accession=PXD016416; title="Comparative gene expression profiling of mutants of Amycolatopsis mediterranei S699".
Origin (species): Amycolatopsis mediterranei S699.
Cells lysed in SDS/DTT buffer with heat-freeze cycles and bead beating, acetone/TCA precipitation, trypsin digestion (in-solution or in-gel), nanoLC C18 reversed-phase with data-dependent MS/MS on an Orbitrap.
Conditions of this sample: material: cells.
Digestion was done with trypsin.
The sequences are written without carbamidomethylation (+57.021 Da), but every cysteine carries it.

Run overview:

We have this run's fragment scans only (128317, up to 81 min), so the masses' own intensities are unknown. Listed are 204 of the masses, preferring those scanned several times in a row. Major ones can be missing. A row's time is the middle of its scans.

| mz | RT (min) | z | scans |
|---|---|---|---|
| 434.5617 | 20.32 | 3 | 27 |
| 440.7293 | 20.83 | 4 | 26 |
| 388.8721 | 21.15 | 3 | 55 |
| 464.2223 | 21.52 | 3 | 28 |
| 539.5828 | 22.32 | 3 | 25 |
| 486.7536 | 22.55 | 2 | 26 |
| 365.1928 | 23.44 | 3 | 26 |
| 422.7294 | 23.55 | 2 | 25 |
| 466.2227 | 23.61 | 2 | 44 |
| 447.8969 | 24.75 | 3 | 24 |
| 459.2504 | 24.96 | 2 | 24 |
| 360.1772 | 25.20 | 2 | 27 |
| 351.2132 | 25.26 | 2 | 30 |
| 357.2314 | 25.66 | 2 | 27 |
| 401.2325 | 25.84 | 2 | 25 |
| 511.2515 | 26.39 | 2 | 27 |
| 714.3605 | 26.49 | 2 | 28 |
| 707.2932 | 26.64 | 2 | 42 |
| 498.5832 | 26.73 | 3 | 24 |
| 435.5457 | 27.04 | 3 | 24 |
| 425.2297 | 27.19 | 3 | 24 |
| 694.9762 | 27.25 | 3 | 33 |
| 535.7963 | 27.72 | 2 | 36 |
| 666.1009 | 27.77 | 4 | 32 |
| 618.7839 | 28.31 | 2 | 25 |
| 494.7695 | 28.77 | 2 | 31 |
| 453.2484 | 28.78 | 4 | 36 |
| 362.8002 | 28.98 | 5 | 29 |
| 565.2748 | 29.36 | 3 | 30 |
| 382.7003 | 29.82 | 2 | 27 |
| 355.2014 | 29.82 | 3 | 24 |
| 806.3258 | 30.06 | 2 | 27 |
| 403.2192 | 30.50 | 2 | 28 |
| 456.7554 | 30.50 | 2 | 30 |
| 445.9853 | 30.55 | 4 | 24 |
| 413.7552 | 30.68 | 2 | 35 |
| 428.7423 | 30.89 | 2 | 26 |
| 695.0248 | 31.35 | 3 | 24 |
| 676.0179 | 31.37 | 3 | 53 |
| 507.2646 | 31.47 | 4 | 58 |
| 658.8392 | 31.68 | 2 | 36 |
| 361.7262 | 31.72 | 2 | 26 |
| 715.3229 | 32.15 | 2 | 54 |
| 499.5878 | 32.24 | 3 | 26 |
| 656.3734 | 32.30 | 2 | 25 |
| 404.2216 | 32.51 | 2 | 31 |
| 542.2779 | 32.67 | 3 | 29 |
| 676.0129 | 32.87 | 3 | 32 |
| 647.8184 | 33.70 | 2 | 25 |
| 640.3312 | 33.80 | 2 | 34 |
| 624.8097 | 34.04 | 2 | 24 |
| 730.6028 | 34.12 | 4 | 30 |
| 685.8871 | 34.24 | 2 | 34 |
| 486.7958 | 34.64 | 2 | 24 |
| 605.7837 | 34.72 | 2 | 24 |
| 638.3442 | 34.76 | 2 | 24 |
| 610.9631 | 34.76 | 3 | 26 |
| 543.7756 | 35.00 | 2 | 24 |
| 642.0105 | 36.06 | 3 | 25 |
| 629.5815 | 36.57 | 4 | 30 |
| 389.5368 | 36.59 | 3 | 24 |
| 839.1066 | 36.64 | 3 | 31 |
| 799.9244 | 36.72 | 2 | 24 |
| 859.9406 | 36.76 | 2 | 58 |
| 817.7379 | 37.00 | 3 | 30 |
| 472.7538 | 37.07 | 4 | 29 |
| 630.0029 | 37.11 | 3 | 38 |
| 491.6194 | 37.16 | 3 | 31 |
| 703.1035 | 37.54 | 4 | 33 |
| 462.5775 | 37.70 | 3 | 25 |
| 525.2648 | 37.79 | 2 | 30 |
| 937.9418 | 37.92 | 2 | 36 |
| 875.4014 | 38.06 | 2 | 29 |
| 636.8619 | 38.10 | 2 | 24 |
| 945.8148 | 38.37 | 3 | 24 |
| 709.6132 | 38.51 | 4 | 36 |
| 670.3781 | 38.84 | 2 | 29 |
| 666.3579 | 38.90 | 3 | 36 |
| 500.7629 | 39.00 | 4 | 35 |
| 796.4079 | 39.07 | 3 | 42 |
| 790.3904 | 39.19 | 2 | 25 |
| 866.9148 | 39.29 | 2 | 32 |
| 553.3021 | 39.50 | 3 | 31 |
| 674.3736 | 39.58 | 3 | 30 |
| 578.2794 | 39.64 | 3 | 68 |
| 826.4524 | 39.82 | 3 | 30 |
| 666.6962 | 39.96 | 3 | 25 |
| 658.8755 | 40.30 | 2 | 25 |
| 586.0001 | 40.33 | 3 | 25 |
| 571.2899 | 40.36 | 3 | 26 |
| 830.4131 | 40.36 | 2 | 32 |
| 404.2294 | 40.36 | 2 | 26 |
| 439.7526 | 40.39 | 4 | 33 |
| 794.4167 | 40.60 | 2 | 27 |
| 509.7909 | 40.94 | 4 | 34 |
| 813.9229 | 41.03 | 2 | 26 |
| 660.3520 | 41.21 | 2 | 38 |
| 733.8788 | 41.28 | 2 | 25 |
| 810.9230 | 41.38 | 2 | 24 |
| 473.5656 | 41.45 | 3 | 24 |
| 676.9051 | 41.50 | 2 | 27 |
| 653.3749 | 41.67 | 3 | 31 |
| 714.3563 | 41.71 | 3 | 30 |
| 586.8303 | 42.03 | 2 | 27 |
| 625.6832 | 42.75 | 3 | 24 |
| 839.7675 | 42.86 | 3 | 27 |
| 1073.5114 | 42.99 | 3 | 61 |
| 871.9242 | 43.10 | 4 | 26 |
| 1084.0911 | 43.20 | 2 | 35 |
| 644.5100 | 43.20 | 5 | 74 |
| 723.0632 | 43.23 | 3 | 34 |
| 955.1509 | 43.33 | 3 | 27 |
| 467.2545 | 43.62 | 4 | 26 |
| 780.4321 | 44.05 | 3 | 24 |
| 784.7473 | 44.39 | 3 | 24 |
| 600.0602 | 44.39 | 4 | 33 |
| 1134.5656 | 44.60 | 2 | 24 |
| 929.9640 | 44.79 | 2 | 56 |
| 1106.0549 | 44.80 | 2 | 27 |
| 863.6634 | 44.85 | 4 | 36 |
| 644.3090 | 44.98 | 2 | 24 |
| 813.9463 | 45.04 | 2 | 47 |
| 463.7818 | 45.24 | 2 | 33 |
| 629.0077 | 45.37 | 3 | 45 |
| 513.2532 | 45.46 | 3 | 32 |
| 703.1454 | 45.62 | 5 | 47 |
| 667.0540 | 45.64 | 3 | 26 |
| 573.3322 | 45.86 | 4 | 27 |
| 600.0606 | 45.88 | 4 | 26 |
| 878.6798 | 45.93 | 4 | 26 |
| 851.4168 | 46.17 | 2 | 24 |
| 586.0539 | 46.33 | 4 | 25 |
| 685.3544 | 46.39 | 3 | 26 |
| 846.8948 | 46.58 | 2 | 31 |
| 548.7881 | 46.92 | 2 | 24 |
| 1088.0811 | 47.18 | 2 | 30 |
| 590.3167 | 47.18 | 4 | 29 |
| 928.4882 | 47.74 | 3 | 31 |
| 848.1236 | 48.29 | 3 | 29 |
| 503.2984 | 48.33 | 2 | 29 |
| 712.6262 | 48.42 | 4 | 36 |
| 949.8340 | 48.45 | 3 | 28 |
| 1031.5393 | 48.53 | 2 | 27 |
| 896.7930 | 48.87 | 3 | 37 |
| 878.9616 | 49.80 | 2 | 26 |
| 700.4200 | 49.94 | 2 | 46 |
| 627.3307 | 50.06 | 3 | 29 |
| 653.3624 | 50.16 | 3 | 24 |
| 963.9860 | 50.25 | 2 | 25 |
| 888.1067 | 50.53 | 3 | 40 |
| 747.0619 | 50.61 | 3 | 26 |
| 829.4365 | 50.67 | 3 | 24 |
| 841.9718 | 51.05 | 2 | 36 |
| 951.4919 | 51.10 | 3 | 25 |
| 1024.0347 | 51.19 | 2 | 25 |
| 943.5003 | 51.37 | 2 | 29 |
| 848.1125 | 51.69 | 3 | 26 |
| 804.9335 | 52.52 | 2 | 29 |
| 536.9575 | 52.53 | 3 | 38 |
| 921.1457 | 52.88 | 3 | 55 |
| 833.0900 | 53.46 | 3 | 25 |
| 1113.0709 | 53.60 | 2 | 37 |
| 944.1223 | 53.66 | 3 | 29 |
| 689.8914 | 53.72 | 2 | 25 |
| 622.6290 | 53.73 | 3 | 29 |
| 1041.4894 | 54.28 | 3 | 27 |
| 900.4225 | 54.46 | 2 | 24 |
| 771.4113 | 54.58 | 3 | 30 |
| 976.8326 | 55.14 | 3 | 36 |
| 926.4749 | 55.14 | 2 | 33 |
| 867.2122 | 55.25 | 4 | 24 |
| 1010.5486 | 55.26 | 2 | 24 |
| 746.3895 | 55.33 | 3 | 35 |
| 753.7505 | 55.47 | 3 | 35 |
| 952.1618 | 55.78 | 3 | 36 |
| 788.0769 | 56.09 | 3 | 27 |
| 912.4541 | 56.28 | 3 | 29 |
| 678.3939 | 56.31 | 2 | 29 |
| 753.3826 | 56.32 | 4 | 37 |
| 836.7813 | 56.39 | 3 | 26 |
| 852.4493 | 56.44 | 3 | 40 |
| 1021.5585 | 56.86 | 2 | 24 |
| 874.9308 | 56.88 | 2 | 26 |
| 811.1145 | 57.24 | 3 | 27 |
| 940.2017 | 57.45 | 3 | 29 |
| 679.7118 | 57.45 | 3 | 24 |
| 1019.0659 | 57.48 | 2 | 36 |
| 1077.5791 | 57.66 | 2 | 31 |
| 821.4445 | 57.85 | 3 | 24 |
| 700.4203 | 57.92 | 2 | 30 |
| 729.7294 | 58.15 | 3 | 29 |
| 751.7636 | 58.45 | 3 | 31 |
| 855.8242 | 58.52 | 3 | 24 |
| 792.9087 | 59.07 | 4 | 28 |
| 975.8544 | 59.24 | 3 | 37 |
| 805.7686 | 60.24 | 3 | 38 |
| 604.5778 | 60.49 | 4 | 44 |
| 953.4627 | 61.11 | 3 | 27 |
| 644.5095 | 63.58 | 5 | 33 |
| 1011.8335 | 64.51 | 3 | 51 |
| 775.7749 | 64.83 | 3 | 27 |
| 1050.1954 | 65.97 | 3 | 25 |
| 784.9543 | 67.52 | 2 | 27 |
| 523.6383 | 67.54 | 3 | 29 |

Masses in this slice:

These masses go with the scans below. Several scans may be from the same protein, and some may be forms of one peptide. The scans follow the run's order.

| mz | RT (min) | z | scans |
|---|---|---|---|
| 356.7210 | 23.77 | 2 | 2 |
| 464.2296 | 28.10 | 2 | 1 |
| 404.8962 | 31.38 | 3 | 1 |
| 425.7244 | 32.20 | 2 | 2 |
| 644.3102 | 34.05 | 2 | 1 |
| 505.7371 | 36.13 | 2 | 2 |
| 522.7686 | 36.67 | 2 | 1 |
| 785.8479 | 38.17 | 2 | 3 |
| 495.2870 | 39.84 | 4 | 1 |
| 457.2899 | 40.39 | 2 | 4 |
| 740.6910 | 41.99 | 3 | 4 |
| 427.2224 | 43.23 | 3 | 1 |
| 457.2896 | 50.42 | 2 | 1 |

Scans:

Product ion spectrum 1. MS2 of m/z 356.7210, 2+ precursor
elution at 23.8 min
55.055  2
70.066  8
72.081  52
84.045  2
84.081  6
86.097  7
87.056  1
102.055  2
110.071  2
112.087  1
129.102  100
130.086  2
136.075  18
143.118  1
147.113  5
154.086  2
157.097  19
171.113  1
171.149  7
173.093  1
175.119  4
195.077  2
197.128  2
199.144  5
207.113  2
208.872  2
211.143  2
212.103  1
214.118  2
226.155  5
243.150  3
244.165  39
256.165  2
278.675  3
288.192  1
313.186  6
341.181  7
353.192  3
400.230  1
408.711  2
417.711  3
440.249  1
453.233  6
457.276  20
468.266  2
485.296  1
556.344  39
Suggested sequence: GVVVNPK
Match confidence: high, 90%
Protein: Peptide deformylase (def, A0A9R0UDY4)
Matched peaks: y1 (147.11); y2 (244.17); y4 (457.28); y5 (556.34); y5 2+ (278.68); b2 (157.10); b3 (256.17); y1-NH3 (130.09); y2-H2O (226.16); y3-NH3 (341.18); y4-NH3 (440.25); a2 (129.10); internal-VV-CO (171.15); internal-VV (199.14); internal-NP (212.10); internal-VN (214.12); internal-VVN (313.19); imm. P (70.07); imm. V (72.08); imm. K-NH3 (84.08); imm. N (87.06)

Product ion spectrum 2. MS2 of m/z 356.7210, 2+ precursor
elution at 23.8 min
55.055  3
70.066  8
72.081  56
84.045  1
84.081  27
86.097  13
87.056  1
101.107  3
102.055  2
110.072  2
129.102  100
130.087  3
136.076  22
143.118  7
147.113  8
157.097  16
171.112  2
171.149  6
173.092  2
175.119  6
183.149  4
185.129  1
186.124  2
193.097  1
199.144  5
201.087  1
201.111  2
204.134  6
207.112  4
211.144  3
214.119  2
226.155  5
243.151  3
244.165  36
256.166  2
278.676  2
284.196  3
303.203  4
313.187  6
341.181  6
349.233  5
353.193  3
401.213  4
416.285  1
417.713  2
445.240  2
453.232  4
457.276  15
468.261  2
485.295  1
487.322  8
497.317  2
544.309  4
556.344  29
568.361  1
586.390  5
Same precursor as scan 1 and at about the same time. The peaks in common include scan 1's b2, b3, y1, y2, y4, y5 and y5 2+.
Suggested sequence: GVVVNPK
Match confidence: high, 85%
Protein: Peptide deformylase (def, A0A9R0UDY4)
Matched peaks: y1 (147.11); y2 (244.17); y4 (457.28); y5 (556.34); y5 2+ (278.68); b2 (157.10); b3 (256.17); y1-NH3 (130.09); y2-H2O (226.16); y3-NH3 (341.18); a2 (129.10); internal-VV-CO (171.15); internal-VN-CO (186.12); internal-VV (199.14); internal-VN (214.12); internal-VVN (313.19); imm. P (70.07); imm. V (72.08); imm. K-NH3 (84.08); imm. N (87.06); imm. K (101.11)

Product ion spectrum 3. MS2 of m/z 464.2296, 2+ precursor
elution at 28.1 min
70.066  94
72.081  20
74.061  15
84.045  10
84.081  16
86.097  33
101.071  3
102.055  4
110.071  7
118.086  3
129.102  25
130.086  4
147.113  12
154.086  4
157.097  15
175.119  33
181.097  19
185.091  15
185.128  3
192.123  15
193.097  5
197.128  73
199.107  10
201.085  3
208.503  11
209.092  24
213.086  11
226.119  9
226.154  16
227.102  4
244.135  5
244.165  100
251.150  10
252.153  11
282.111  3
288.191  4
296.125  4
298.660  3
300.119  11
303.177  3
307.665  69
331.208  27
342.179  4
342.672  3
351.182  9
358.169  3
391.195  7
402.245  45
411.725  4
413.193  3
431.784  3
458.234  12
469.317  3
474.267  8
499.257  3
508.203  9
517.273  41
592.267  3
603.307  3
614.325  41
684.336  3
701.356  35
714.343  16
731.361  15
Suggested sequence: EPSPDAGVR
Match confidence: very high, 99%
Protein: Thioesterase involved in non-ribosomal peptide synthesis (RAM_31955, A0A9R0UBH0)
Matched peaks: y1 (175.12); y3 (331.21); y4 (402.25); y5 (517.27); y6 (614.33); y6 2+ (307.67); y7 (701.36); y7 2+ (351.18); b2 (227.10); y5-H2O (499.26); y6-H2O 2+ (298.66); y7-NH3 (684.34); y7-H2O 2+ (342.18); y7-NH3 2+ (342.67); y8-NH3 2+ (391.20); b2-H2O (209.09); b3-H2O (296.13); b5-H2O (508.20); a1 (102.06); a2 (199.11); internal-GV-CO (129.10); internal-GV (157.10); internal-PS (185.09); internal-PD (213.09); internal-SPD (300.12); imm. P (70.07); imm. V (72.08); imm. E-H2O (84.05)

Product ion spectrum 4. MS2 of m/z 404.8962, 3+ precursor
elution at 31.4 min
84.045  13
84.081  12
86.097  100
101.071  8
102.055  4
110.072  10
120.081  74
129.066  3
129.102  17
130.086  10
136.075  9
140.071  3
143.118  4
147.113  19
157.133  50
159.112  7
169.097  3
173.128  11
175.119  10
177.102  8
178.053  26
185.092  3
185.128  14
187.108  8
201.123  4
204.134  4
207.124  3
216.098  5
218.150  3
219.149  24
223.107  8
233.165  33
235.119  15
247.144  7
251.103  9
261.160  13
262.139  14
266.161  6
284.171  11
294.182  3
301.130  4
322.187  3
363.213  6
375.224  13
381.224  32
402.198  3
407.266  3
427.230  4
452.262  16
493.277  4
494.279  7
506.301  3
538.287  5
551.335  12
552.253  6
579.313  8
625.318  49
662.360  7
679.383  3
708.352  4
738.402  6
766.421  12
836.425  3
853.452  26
Suggested sequence: LFVSSQVAPHK
Match confidence: very high, 99%
Protein: Thioesterase involved in non-ribosomal peptide synthesis (RAM_31955, A0A9R0UBH0)
Matched peaks: y1 (147.11); y2 (284.17); y3 (381.22); y4 (452.26); y5 (551.34); y6 (679.38); y7 (766.42); y8 (853.45); y8 2+ (427.23); b2 (261.16); y1-H2O (129.10); y1-NH3 (130.09); y2-H2O (266.16); y3-H2O (363.21); y8-NH3 (836.43); a2 (233.17); internal-VS-CO (159.11); internal-AP (169.10); internal-VS (187.11); internal-PH-CO (207.12); internal-SQ (216.10); internal-FV-CO (219.15); internal-PH (235.12); internal-FV (247.14); internal-VSSQ (402.20); imm. Q-NH3 (84.05); imm. K-NH3 (84.08); imm. L/I (86.10); imm. Q (101.07); imm. H (110.07); imm. F (120.08)

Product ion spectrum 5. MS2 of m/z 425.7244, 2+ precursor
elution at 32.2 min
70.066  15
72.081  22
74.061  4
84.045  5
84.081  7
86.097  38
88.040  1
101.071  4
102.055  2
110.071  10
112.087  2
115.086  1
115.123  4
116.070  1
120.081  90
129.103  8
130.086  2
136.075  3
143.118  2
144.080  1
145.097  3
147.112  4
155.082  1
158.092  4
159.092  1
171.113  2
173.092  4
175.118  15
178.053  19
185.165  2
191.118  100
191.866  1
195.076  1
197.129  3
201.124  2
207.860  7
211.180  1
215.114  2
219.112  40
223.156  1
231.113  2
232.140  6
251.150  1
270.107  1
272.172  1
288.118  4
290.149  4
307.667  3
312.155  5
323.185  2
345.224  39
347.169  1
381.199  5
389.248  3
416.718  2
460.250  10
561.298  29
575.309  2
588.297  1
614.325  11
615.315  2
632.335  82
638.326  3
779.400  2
Suggested sequence: AFATDLGR
Match confidence: very high, 99%
Protein: Thioesterase involved in non-ribosomal peptide synthesis (RAM_31955, A0A9R0UBH0)
Matched peaks: y1 (175.12); y2 (232.14); y3 (345.22); y4 (460.25); y5 (561.30); y6 (632.34); y7 (779.40); b2 (219.11); b3 (290.15); y1-NH3 (158.09); y2-NH3 (215.11); y6-H2O (614.33); y6-H2O 2+ (307.67); y7-H2O 2+ (381.20); a2 (191.12); prec-H2O 2+ (416.72); internal-LG-CO (143.12); internal-AT-CO (145.10); internal-AT-H2O (155.08); internal-LG (171.11); internal-AT (173.09); internal-ATD-H2O (270.11); internal-ATD (288.12); imm. T (74.06); imm. L/I (86.10); imm. D (88.04); imm. R-NH3 (112.09); imm. F (120.08)

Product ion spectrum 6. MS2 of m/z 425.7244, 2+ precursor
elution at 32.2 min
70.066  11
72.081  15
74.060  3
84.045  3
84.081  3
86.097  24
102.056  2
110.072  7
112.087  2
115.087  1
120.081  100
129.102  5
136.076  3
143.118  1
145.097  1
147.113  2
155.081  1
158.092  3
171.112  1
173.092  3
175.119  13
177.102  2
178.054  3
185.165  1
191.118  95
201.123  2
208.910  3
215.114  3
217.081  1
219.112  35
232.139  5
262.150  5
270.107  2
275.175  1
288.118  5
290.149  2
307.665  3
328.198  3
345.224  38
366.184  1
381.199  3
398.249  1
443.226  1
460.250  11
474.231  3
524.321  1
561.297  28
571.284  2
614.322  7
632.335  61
The same precursor as scan 5 and at about the same time. The peaks in common include scan 5's b2, b3, y1, y2, y3, y4, y5 and y6.
Suggested sequence: AFATDLGR
Match confidence: very high, 99%
Protein: Thioesterase involved in non-ribosomal peptide synthesis (RAM_31955, A0A9R0UBH0)
Matched peaks: y1 (175.12); y2 (232.14); y3 (345.22); y4 (460.25); y5 (561.30); y6 (632.34); b2 (219.11); b3 (290.15); y1-NH3 (158.09); y2-NH3 (215.11); y3-NH3 (328.20); y4-NH3 (443.23); y6-H2O (614.32); y6-H2O 2+ (307.67); y7-H2O 2+ (381.20); a2 (191.12); internal-LG-CO (143.12); internal-AT-CO (145.10); internal-AT-H2O (155.08); internal-LG (171.11); internal-AT (173.09); internal-TD (217.08); internal-ATD-H2O (270.11); internal-ATD (288.12); imm. T (74.06); imm. L/I (86.10); imm. R-NH3 (112.09); imm. F (120.08)

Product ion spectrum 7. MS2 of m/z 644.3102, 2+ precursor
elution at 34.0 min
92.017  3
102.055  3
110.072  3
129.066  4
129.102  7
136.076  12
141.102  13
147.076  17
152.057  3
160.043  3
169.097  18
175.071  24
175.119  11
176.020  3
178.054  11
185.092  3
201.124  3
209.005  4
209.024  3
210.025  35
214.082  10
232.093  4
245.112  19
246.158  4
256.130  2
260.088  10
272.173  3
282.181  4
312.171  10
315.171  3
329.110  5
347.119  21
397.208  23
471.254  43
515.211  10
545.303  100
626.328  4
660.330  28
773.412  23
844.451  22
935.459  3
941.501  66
Suggested sequence: SSGDPALDPATTR
Match confidence: very high, 99%
Protein: 4-phosphopantetheinyl transferase (RAM_43145, A0A9R0UDM8)
Matched peaks: y1 (175.12); y5 (545.30); y6 (660.33); y7 (773.41); y8 (844.45); y9 (941.50); y9 2+ (471.25); b2 (175.07); b3 (232.09); b4 (347.12); b6 (515.21); b3-H2O (214.08); b4-H2O (329.11); a2 (147.08); internal-PA-CO (141.10); internal-PA (169.10); internal-SGD (260.09); internal-PAL (282.18); internal-DPAL (397.21)

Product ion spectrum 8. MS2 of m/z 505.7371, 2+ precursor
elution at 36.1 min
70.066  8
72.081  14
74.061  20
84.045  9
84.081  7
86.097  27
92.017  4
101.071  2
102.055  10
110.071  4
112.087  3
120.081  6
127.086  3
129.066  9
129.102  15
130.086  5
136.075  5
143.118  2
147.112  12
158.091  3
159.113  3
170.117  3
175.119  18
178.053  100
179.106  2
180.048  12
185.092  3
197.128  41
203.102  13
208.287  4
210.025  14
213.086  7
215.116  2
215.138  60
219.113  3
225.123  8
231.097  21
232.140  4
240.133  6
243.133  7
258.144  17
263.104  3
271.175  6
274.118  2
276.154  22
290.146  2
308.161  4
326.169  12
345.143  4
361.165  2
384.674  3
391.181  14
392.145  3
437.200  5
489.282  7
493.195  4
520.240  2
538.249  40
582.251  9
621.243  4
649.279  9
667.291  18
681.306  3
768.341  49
Suggested sequence: EITEFDEK
Match confidence: very high, 99%
Protein: Peptide deformylase (def, A0A9R0UDY4)
Matched peaks: y1 (147.11); y2 (276.15); y3 (391.18); y4 (538.25); y5 (667.29); y6 (768.34); y6 2+ (384.67); b2 (243.13); y1-H2O (129.10); y1-NH3 (130.09); y2-H2O (258.14); y4-H2O (520.24); y5-H2O (649.28); b2-H2O (225.12); b3-H2O (326.17); a1 (102.06); a2 (215.14); internal-TE-CO (203.10); internal-TE-H2O (213.09); internal-TE (231.10); internal-FD (263.10); internal-EFD (392.15); internal-TEFD (493.20); imm. T (74.06); imm. E-H2O (84.05); imm. K-NH3 (84.08); imm. L/I (86.10); imm. F (120.08)

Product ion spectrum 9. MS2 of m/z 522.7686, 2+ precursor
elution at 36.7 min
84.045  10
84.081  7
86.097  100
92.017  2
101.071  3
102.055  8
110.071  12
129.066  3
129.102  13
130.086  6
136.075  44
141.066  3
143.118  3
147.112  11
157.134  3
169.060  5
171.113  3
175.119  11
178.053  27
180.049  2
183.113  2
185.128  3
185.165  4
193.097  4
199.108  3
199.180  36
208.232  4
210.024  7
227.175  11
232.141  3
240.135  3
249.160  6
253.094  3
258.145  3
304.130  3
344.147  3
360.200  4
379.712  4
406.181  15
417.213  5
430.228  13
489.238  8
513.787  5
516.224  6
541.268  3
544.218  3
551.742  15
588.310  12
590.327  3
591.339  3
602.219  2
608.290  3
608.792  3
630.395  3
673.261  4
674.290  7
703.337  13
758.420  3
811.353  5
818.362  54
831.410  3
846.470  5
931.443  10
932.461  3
Suggested sequence: LLDDVEQGR
Match confidence: very high, 99%
Protein: 4-phosphopantetheinyl transferase (RAM_43145, A0A9R0UDM8)
Matched peaks: y1 (175.12); y2 (232.14); y3 (360.20); y4 (489.24); y5 (588.31); y6 (703.34); y7 (818.36); y8 (931.44); b2 (227.18); a2 (199.18); internal-LDD (344.15); imm. E-H2O (84.05); imm. L/I (86.10); imm. Q (101.07); imm. E (102.06)

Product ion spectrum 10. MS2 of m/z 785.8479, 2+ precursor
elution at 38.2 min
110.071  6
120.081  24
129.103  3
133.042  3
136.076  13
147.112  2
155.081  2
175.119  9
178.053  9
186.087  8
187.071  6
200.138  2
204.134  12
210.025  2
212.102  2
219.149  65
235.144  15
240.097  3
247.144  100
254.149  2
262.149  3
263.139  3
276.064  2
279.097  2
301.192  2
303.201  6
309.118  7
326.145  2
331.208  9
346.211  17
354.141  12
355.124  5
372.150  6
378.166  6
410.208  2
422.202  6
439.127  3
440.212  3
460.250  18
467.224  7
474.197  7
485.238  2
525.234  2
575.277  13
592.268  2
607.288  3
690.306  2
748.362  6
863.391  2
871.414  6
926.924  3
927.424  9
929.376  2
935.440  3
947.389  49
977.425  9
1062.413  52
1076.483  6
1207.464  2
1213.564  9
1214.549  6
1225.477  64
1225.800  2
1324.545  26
Suggested sequence: VFVYDCPDDEGVR
Match confidence: very high, 99%
Protein: Peptide deformylase (def, A0A9R0UDY4)
Matched peaks: y1 (175.12); y3 (331.21); y4 (460.25); y5 (575.28); y6 (690.31); y8 (947.39); y8 2+ (474.20); y9 (1062.41); y10 (1225.48); y11 (1324.55); b2 (247.14); b3 (346.21); y8-H2O (929.38); y10-H2O (1207.46); a2 (219.15); internal-VY-CO (235.14); internal-VY (263.14); internal-DC (276.06); internal-YD (279.10); internal-VYD (378.17); internal-FVY (410.21); internal-YDC (439.13); internal-FVYD (525.23); imm. F (120.08); imm. C(cam) (133.04); imm. Y (136.08)
Further peaks fit a co-eluting peptide: EGANIQDNSVIHVNDGVCEVGK [z=3] - y1 (147.11); b2 (187.07); y2 (204.13); y3 (303.20); b4 (372.15); b5 (485.24); y7 (748.36); y8 (863.39); y11 (1213.56)

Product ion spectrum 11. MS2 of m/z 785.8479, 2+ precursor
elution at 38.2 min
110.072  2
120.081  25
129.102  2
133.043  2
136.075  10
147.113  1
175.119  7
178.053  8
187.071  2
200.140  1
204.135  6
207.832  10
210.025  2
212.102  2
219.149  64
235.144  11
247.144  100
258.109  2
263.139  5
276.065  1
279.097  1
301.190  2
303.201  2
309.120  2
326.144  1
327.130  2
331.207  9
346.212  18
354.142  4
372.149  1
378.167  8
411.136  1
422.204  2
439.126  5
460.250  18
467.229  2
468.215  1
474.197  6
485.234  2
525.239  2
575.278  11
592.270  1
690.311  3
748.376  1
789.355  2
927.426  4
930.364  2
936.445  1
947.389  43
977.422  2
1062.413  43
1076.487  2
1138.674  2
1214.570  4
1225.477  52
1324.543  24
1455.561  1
Same precursor as scan 10 and at about the same time. Shared peaks include that scan's y4, y5, y6, y8, y8 2+, y9, y10 and y11.
Suggested sequence: VFVYDCPDDEGVR
Match confidence: very high, 99%
Protein: Peptide deformylase (def, A0A9R0UDY4)
Matched peaks: y1 (175.12); y3 (331.21); y4 (460.25); y5 (575.28); y6 (690.31); y8 (947.39); y8 2+ (474.20); y9 (1062.41); y10 (1225.48); y11 (1324.54); b2 (247.14); b3 (346.21); y8-NH3 (930.36); a2 (219.15); internal-VY-CO (235.14); internal-VY (263.14); internal-DC (276.07); internal-YD (279.10); internal-VYD (378.17); internal-YDC (439.13); imm. F (120.08); imm. C(cam) (133.04); imm. Y (136.08)
Further peaks fit a co-eluting peptide: EGANIQDNSVIHVNDGVCEVGK [z=3] - y1 (147.11); b2 (187.07); y2 (204.14); b3 (258.11); y3 (303.20); b4 (372.15); b5 (485.23)

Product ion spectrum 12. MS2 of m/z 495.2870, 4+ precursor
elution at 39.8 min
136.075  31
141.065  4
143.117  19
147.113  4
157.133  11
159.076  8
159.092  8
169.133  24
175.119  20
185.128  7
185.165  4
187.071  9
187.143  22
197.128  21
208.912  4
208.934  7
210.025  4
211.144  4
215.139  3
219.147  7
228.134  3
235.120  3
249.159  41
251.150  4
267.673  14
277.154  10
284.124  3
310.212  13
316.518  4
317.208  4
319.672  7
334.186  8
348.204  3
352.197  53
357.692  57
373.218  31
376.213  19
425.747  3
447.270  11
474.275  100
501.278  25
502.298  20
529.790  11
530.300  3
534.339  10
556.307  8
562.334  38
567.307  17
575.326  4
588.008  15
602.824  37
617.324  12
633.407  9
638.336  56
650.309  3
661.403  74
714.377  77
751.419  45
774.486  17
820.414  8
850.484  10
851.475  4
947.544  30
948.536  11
Suggested sequence: TIHPIVIAGEPVLHQPTR
Match confidence: very high, 99%
Protein: Peptide deformylase (def, A0A9R0UDY4)
Matched peaks: y1 (175.12); y3 (373.22); y4 (501.28); y5 (638.34); y5 2+ (319.67); y6 (751.42); y6 2+ (376.21); y7 (850.48); y7 2+ (425.75); y8 (947.54); y8 2+ (474.28); y8 3+ (316.52); y10 2+ (567.31); y11 2+ (602.82); b2 (215.14); b3 (352.20); b5 (562.33); b6 (661.40); b7 (774.49); y9-H2O 2+ (529.79); b2-H2O (197.13); b3-H2O (334.19); a2 (187.14); a5 (534.34); a6 (633.41); internal-IA-CO (157.13); internal-GE-CO (159.08); internal-IA (185.13); internal-GE (187.07); internal-PI (211.14); internal-HP (235.12); internal-IH (251.15); internal-GEP (284.12); internal-PIV (310.21); internal-IHP (348.20); internal-HPIV (447.27); internal-PVLHQ (575.33)

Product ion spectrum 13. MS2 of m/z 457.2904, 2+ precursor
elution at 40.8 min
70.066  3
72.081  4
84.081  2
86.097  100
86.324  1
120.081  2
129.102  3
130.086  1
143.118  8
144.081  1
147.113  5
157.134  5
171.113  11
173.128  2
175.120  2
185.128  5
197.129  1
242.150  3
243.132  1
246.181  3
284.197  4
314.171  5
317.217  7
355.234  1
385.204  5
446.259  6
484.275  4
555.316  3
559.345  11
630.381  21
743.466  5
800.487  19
Suggested sequence: LGLALEAVK
Match confidence: very high, 99%
Protein: 4-phosphopantetheinyl transferase (RAM_43145, A0A9R0UDM8)
Matched peaks: y1 (147.11); y2 (246.18); y3 (317.22); y4 (446.26); y5 (559.35); y6 (630.38); y7 (743.47); y8 (800.49); b2 (171.11); b3 (284.20); b4 (355.23); y1-H2O (129.10); y1-NH3 (130.09); a2 (143.12); internal-LA-CO (157.13); internal-LA (185.13); internal-GLA (242.15); internal-LE (243.13); internal-ALE (314.17); imm. V (72.08); imm. K-NH3 (84.08); imm. L/I (86.10)

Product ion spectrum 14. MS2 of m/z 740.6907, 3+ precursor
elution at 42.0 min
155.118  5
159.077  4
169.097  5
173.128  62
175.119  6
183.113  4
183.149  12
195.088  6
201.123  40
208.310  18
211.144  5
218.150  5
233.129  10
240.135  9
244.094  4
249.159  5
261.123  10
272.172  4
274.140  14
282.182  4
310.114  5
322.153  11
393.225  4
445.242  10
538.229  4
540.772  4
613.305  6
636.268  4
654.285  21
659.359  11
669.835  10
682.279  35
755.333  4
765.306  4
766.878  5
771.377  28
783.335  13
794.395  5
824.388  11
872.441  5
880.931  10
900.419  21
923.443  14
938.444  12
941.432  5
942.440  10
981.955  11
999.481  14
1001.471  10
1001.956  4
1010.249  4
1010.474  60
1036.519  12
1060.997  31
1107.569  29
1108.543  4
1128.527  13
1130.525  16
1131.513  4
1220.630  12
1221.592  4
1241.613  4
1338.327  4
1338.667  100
Suggested sequence: VTGSDIDGHPIEVEGTGYFAR
Match confidence: very high, 99%
Protein: Peptide deformylase (def, A0A9R0UDY4)
Matched peaks: y1 (175.12); y3 (393.23); y5 (613.31); y7 (771.38); y8 (900.42); y9 (999.48); y10 (1128.53); y11 (1241.61); y12 (1338.67); y12 2+ (669.84); y14 2+ (766.88); y15 2+ (824.39); y16 2+ (880.93); y17 2+ (938.44); y18 2+ (981.96); y19 2+ (1010.47); y20 2+ (1061.00); b2 (201.12); y19-H2O 2+ (1001.47); y19-NH3 2+ (1001.96); b2-H2O (183.11); b3-H2O (240.14); a2 (173.13); internal-TG (159.08); internal-PI-CO (183.15); internal-GH (195.09); internal-PI (211.14); internal-DGH (310.11)

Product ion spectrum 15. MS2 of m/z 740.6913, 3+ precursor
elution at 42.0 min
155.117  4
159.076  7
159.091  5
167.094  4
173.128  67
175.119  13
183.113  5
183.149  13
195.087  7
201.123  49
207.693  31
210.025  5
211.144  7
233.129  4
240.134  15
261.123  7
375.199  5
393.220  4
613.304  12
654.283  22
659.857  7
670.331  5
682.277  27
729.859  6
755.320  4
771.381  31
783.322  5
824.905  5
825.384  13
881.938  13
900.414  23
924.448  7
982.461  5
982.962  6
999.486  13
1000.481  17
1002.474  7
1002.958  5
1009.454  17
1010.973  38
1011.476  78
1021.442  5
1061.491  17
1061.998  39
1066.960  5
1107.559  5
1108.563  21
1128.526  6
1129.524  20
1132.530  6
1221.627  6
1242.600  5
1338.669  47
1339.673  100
The same precursor as scan 14 and at about the same time. Recurring here: scan 14's y1, y3, y5, y7, y8, y9, y10 and y12.
Suggested sequence: VTGSDIDGHPIEVEGTGYFAR
Match confidence: high, 90%
Protein: Peptide deformylase (def, A0A9R0UDY4)
Matched peaks: y1 (175.12); y3 (393.22); y5 (613.30); y7 (771.38); y8 (900.41); y9 (999.49); y10 (1128.53); y12 (1338.67); b2 (201.12); y9-NH3 (982.46); y13-NH3 2+ (729.86); b2-H2O (183.11); b3-H2O (240.13); a2 (173.13); y9 isotope (1000.48)

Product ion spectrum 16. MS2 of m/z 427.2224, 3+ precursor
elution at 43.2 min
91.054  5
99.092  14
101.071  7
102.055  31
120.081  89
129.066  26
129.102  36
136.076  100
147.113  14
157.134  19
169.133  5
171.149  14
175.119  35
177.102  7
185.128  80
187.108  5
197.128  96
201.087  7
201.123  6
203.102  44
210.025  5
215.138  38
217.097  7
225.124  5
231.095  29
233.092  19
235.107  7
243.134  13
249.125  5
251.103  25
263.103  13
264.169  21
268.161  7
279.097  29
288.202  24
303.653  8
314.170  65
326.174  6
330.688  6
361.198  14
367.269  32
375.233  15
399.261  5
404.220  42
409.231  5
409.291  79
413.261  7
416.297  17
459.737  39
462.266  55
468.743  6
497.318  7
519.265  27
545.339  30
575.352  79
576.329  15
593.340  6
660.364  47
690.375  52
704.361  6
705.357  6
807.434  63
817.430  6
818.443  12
Against scan 8, the neutral mass is about 269.19 Da heavier. Shared peaks include scan 8's b2. Shifted by that mass, divided by the ion's charge: scan 8's y1 to 416.30 (y3 here), y2 to 545.34 (y4 here), y3 to 660.36 (y5 here), y4 to 807.43 (y6 here), y6 2+ to 519.27 (y8 2+ here).
Suggested sequence: EITEFDEKLR
Match confidence: very high, 99%
Protein: Peptide deformylase (def, A0A9R0UDY4)
Matched peaks: y1 (175.12); y2 (288.20); y3 (416.30); y4 (545.34); y5 (660.36); y5 2+ (330.69); y6 (807.43); y6 2+ (404.22); y7 2+ (468.74); y8 2+ (519.27); b2 (243.13); y4-H2O 2+ (264.17); y7-H2O 2+ (459.74); b2-H2O (225.12); b3-H2O (326.17); a1 (102.06); a2 (215.14); imm. F (120.08)

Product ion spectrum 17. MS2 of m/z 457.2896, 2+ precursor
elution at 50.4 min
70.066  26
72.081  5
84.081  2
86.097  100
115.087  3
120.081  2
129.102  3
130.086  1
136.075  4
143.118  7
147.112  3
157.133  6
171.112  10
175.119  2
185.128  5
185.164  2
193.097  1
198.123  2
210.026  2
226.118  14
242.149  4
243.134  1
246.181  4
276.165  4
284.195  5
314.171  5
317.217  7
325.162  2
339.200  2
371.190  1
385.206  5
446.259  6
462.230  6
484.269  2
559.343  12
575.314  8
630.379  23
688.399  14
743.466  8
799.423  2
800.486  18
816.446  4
Same precursor as scan 13, but 10 min later. Shared peaks include scan 13's y1, y2, y3, y4, y5, y6, y7 and y8.
Suggested sequence: LGLALEAVK
Match confidence: very high, 99%
Protein: 4-phosphopantetheinyl transferase (RAM_43145, A0A9R0UDM8)
Matched peaks: y1 (147.11); y2 (246.18); y3 (317.22); y4 (446.26); y5 (559.34); y6 (630.38); y7 (743.47); y8 (800.49); b2 (171.11); b3 (284.20); y1-H2O (129.10); y1-NH3 (130.09); a2 (143.12); internal-LA-CO (157.13); internal-LA (185.13); internal-GLA (242.15); internal-LE (243.13); internal-ALE (314.17); internal-ALEA (385.21); imm. V (72.08); imm. K-NH3 (84.08); imm. L/I (86.10)

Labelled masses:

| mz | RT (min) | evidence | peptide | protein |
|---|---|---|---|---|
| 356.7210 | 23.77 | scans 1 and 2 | GVVVNPK | def |
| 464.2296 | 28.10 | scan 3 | EPSPDAGVR | Thioesterase involved in non-ribosomal peptide synthesis (A0A9R0UBH0) |
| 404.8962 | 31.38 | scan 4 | LFVSSQVAPHK | Thioesterase involved in non-ribosomal peptide synthesis (A0A9R0UBH0) |
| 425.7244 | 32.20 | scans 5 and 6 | AFATDLGR | Thioesterase involved in non-ribosomal peptide synthesis (A0A9R0UBH0) |
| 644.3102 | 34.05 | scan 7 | SSGDPALDPATTR | 4-phosphopantetheinyl transferase (A0A9R0UDM8) |
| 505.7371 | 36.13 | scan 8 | EITEFDEK | def |
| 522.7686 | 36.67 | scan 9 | LLDDVEQGR | 4-phosphopantetheinyl transferase (A0A9R0UDM8) |
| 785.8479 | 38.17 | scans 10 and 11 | VFVYDCPDDEGVR | def |
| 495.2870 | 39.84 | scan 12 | TIHPIVIAGEPVLHQPTR | def |
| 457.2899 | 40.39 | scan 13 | LGLALEAVK | 4-phosphopantetheinyl transferase (A0A9R0UDM8) |
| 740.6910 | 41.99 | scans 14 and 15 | VTGSDIDGHPIEVEGTGYFAR | def |
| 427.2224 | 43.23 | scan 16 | EITEFDEKLR | def |
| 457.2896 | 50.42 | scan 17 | LGLALEAVK | 4-phosphopantetheinyl transferase (A0A9R0UDM8) |

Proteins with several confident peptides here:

- Scans 1, 2, 8, 10, 11, 12, 14, 15 and 16: 6 peptides of Peptide deformylase (def, A0A9R0UDY4). These scans cover residues 2-29, 58-70, 73-79 and 117-137 of its 192 residues.
- Scans 3, 4, 5 and 6: 3 peptides of Thioesterase involved in non-ribosomal peptide synthesis (RAM_31955, A0A9R0UBH0). These scans cover residues 16-24, 119-129 and 239-246 of its 253 residues.
- Scans 7, 9, 13 and 17: 3 peptides of 4-phosphopantetheinyl transferase (RAM_43145, A0A9R0UDM8). These scans cover residues 20-28, 56-64 and 185-197 of its 228 residues.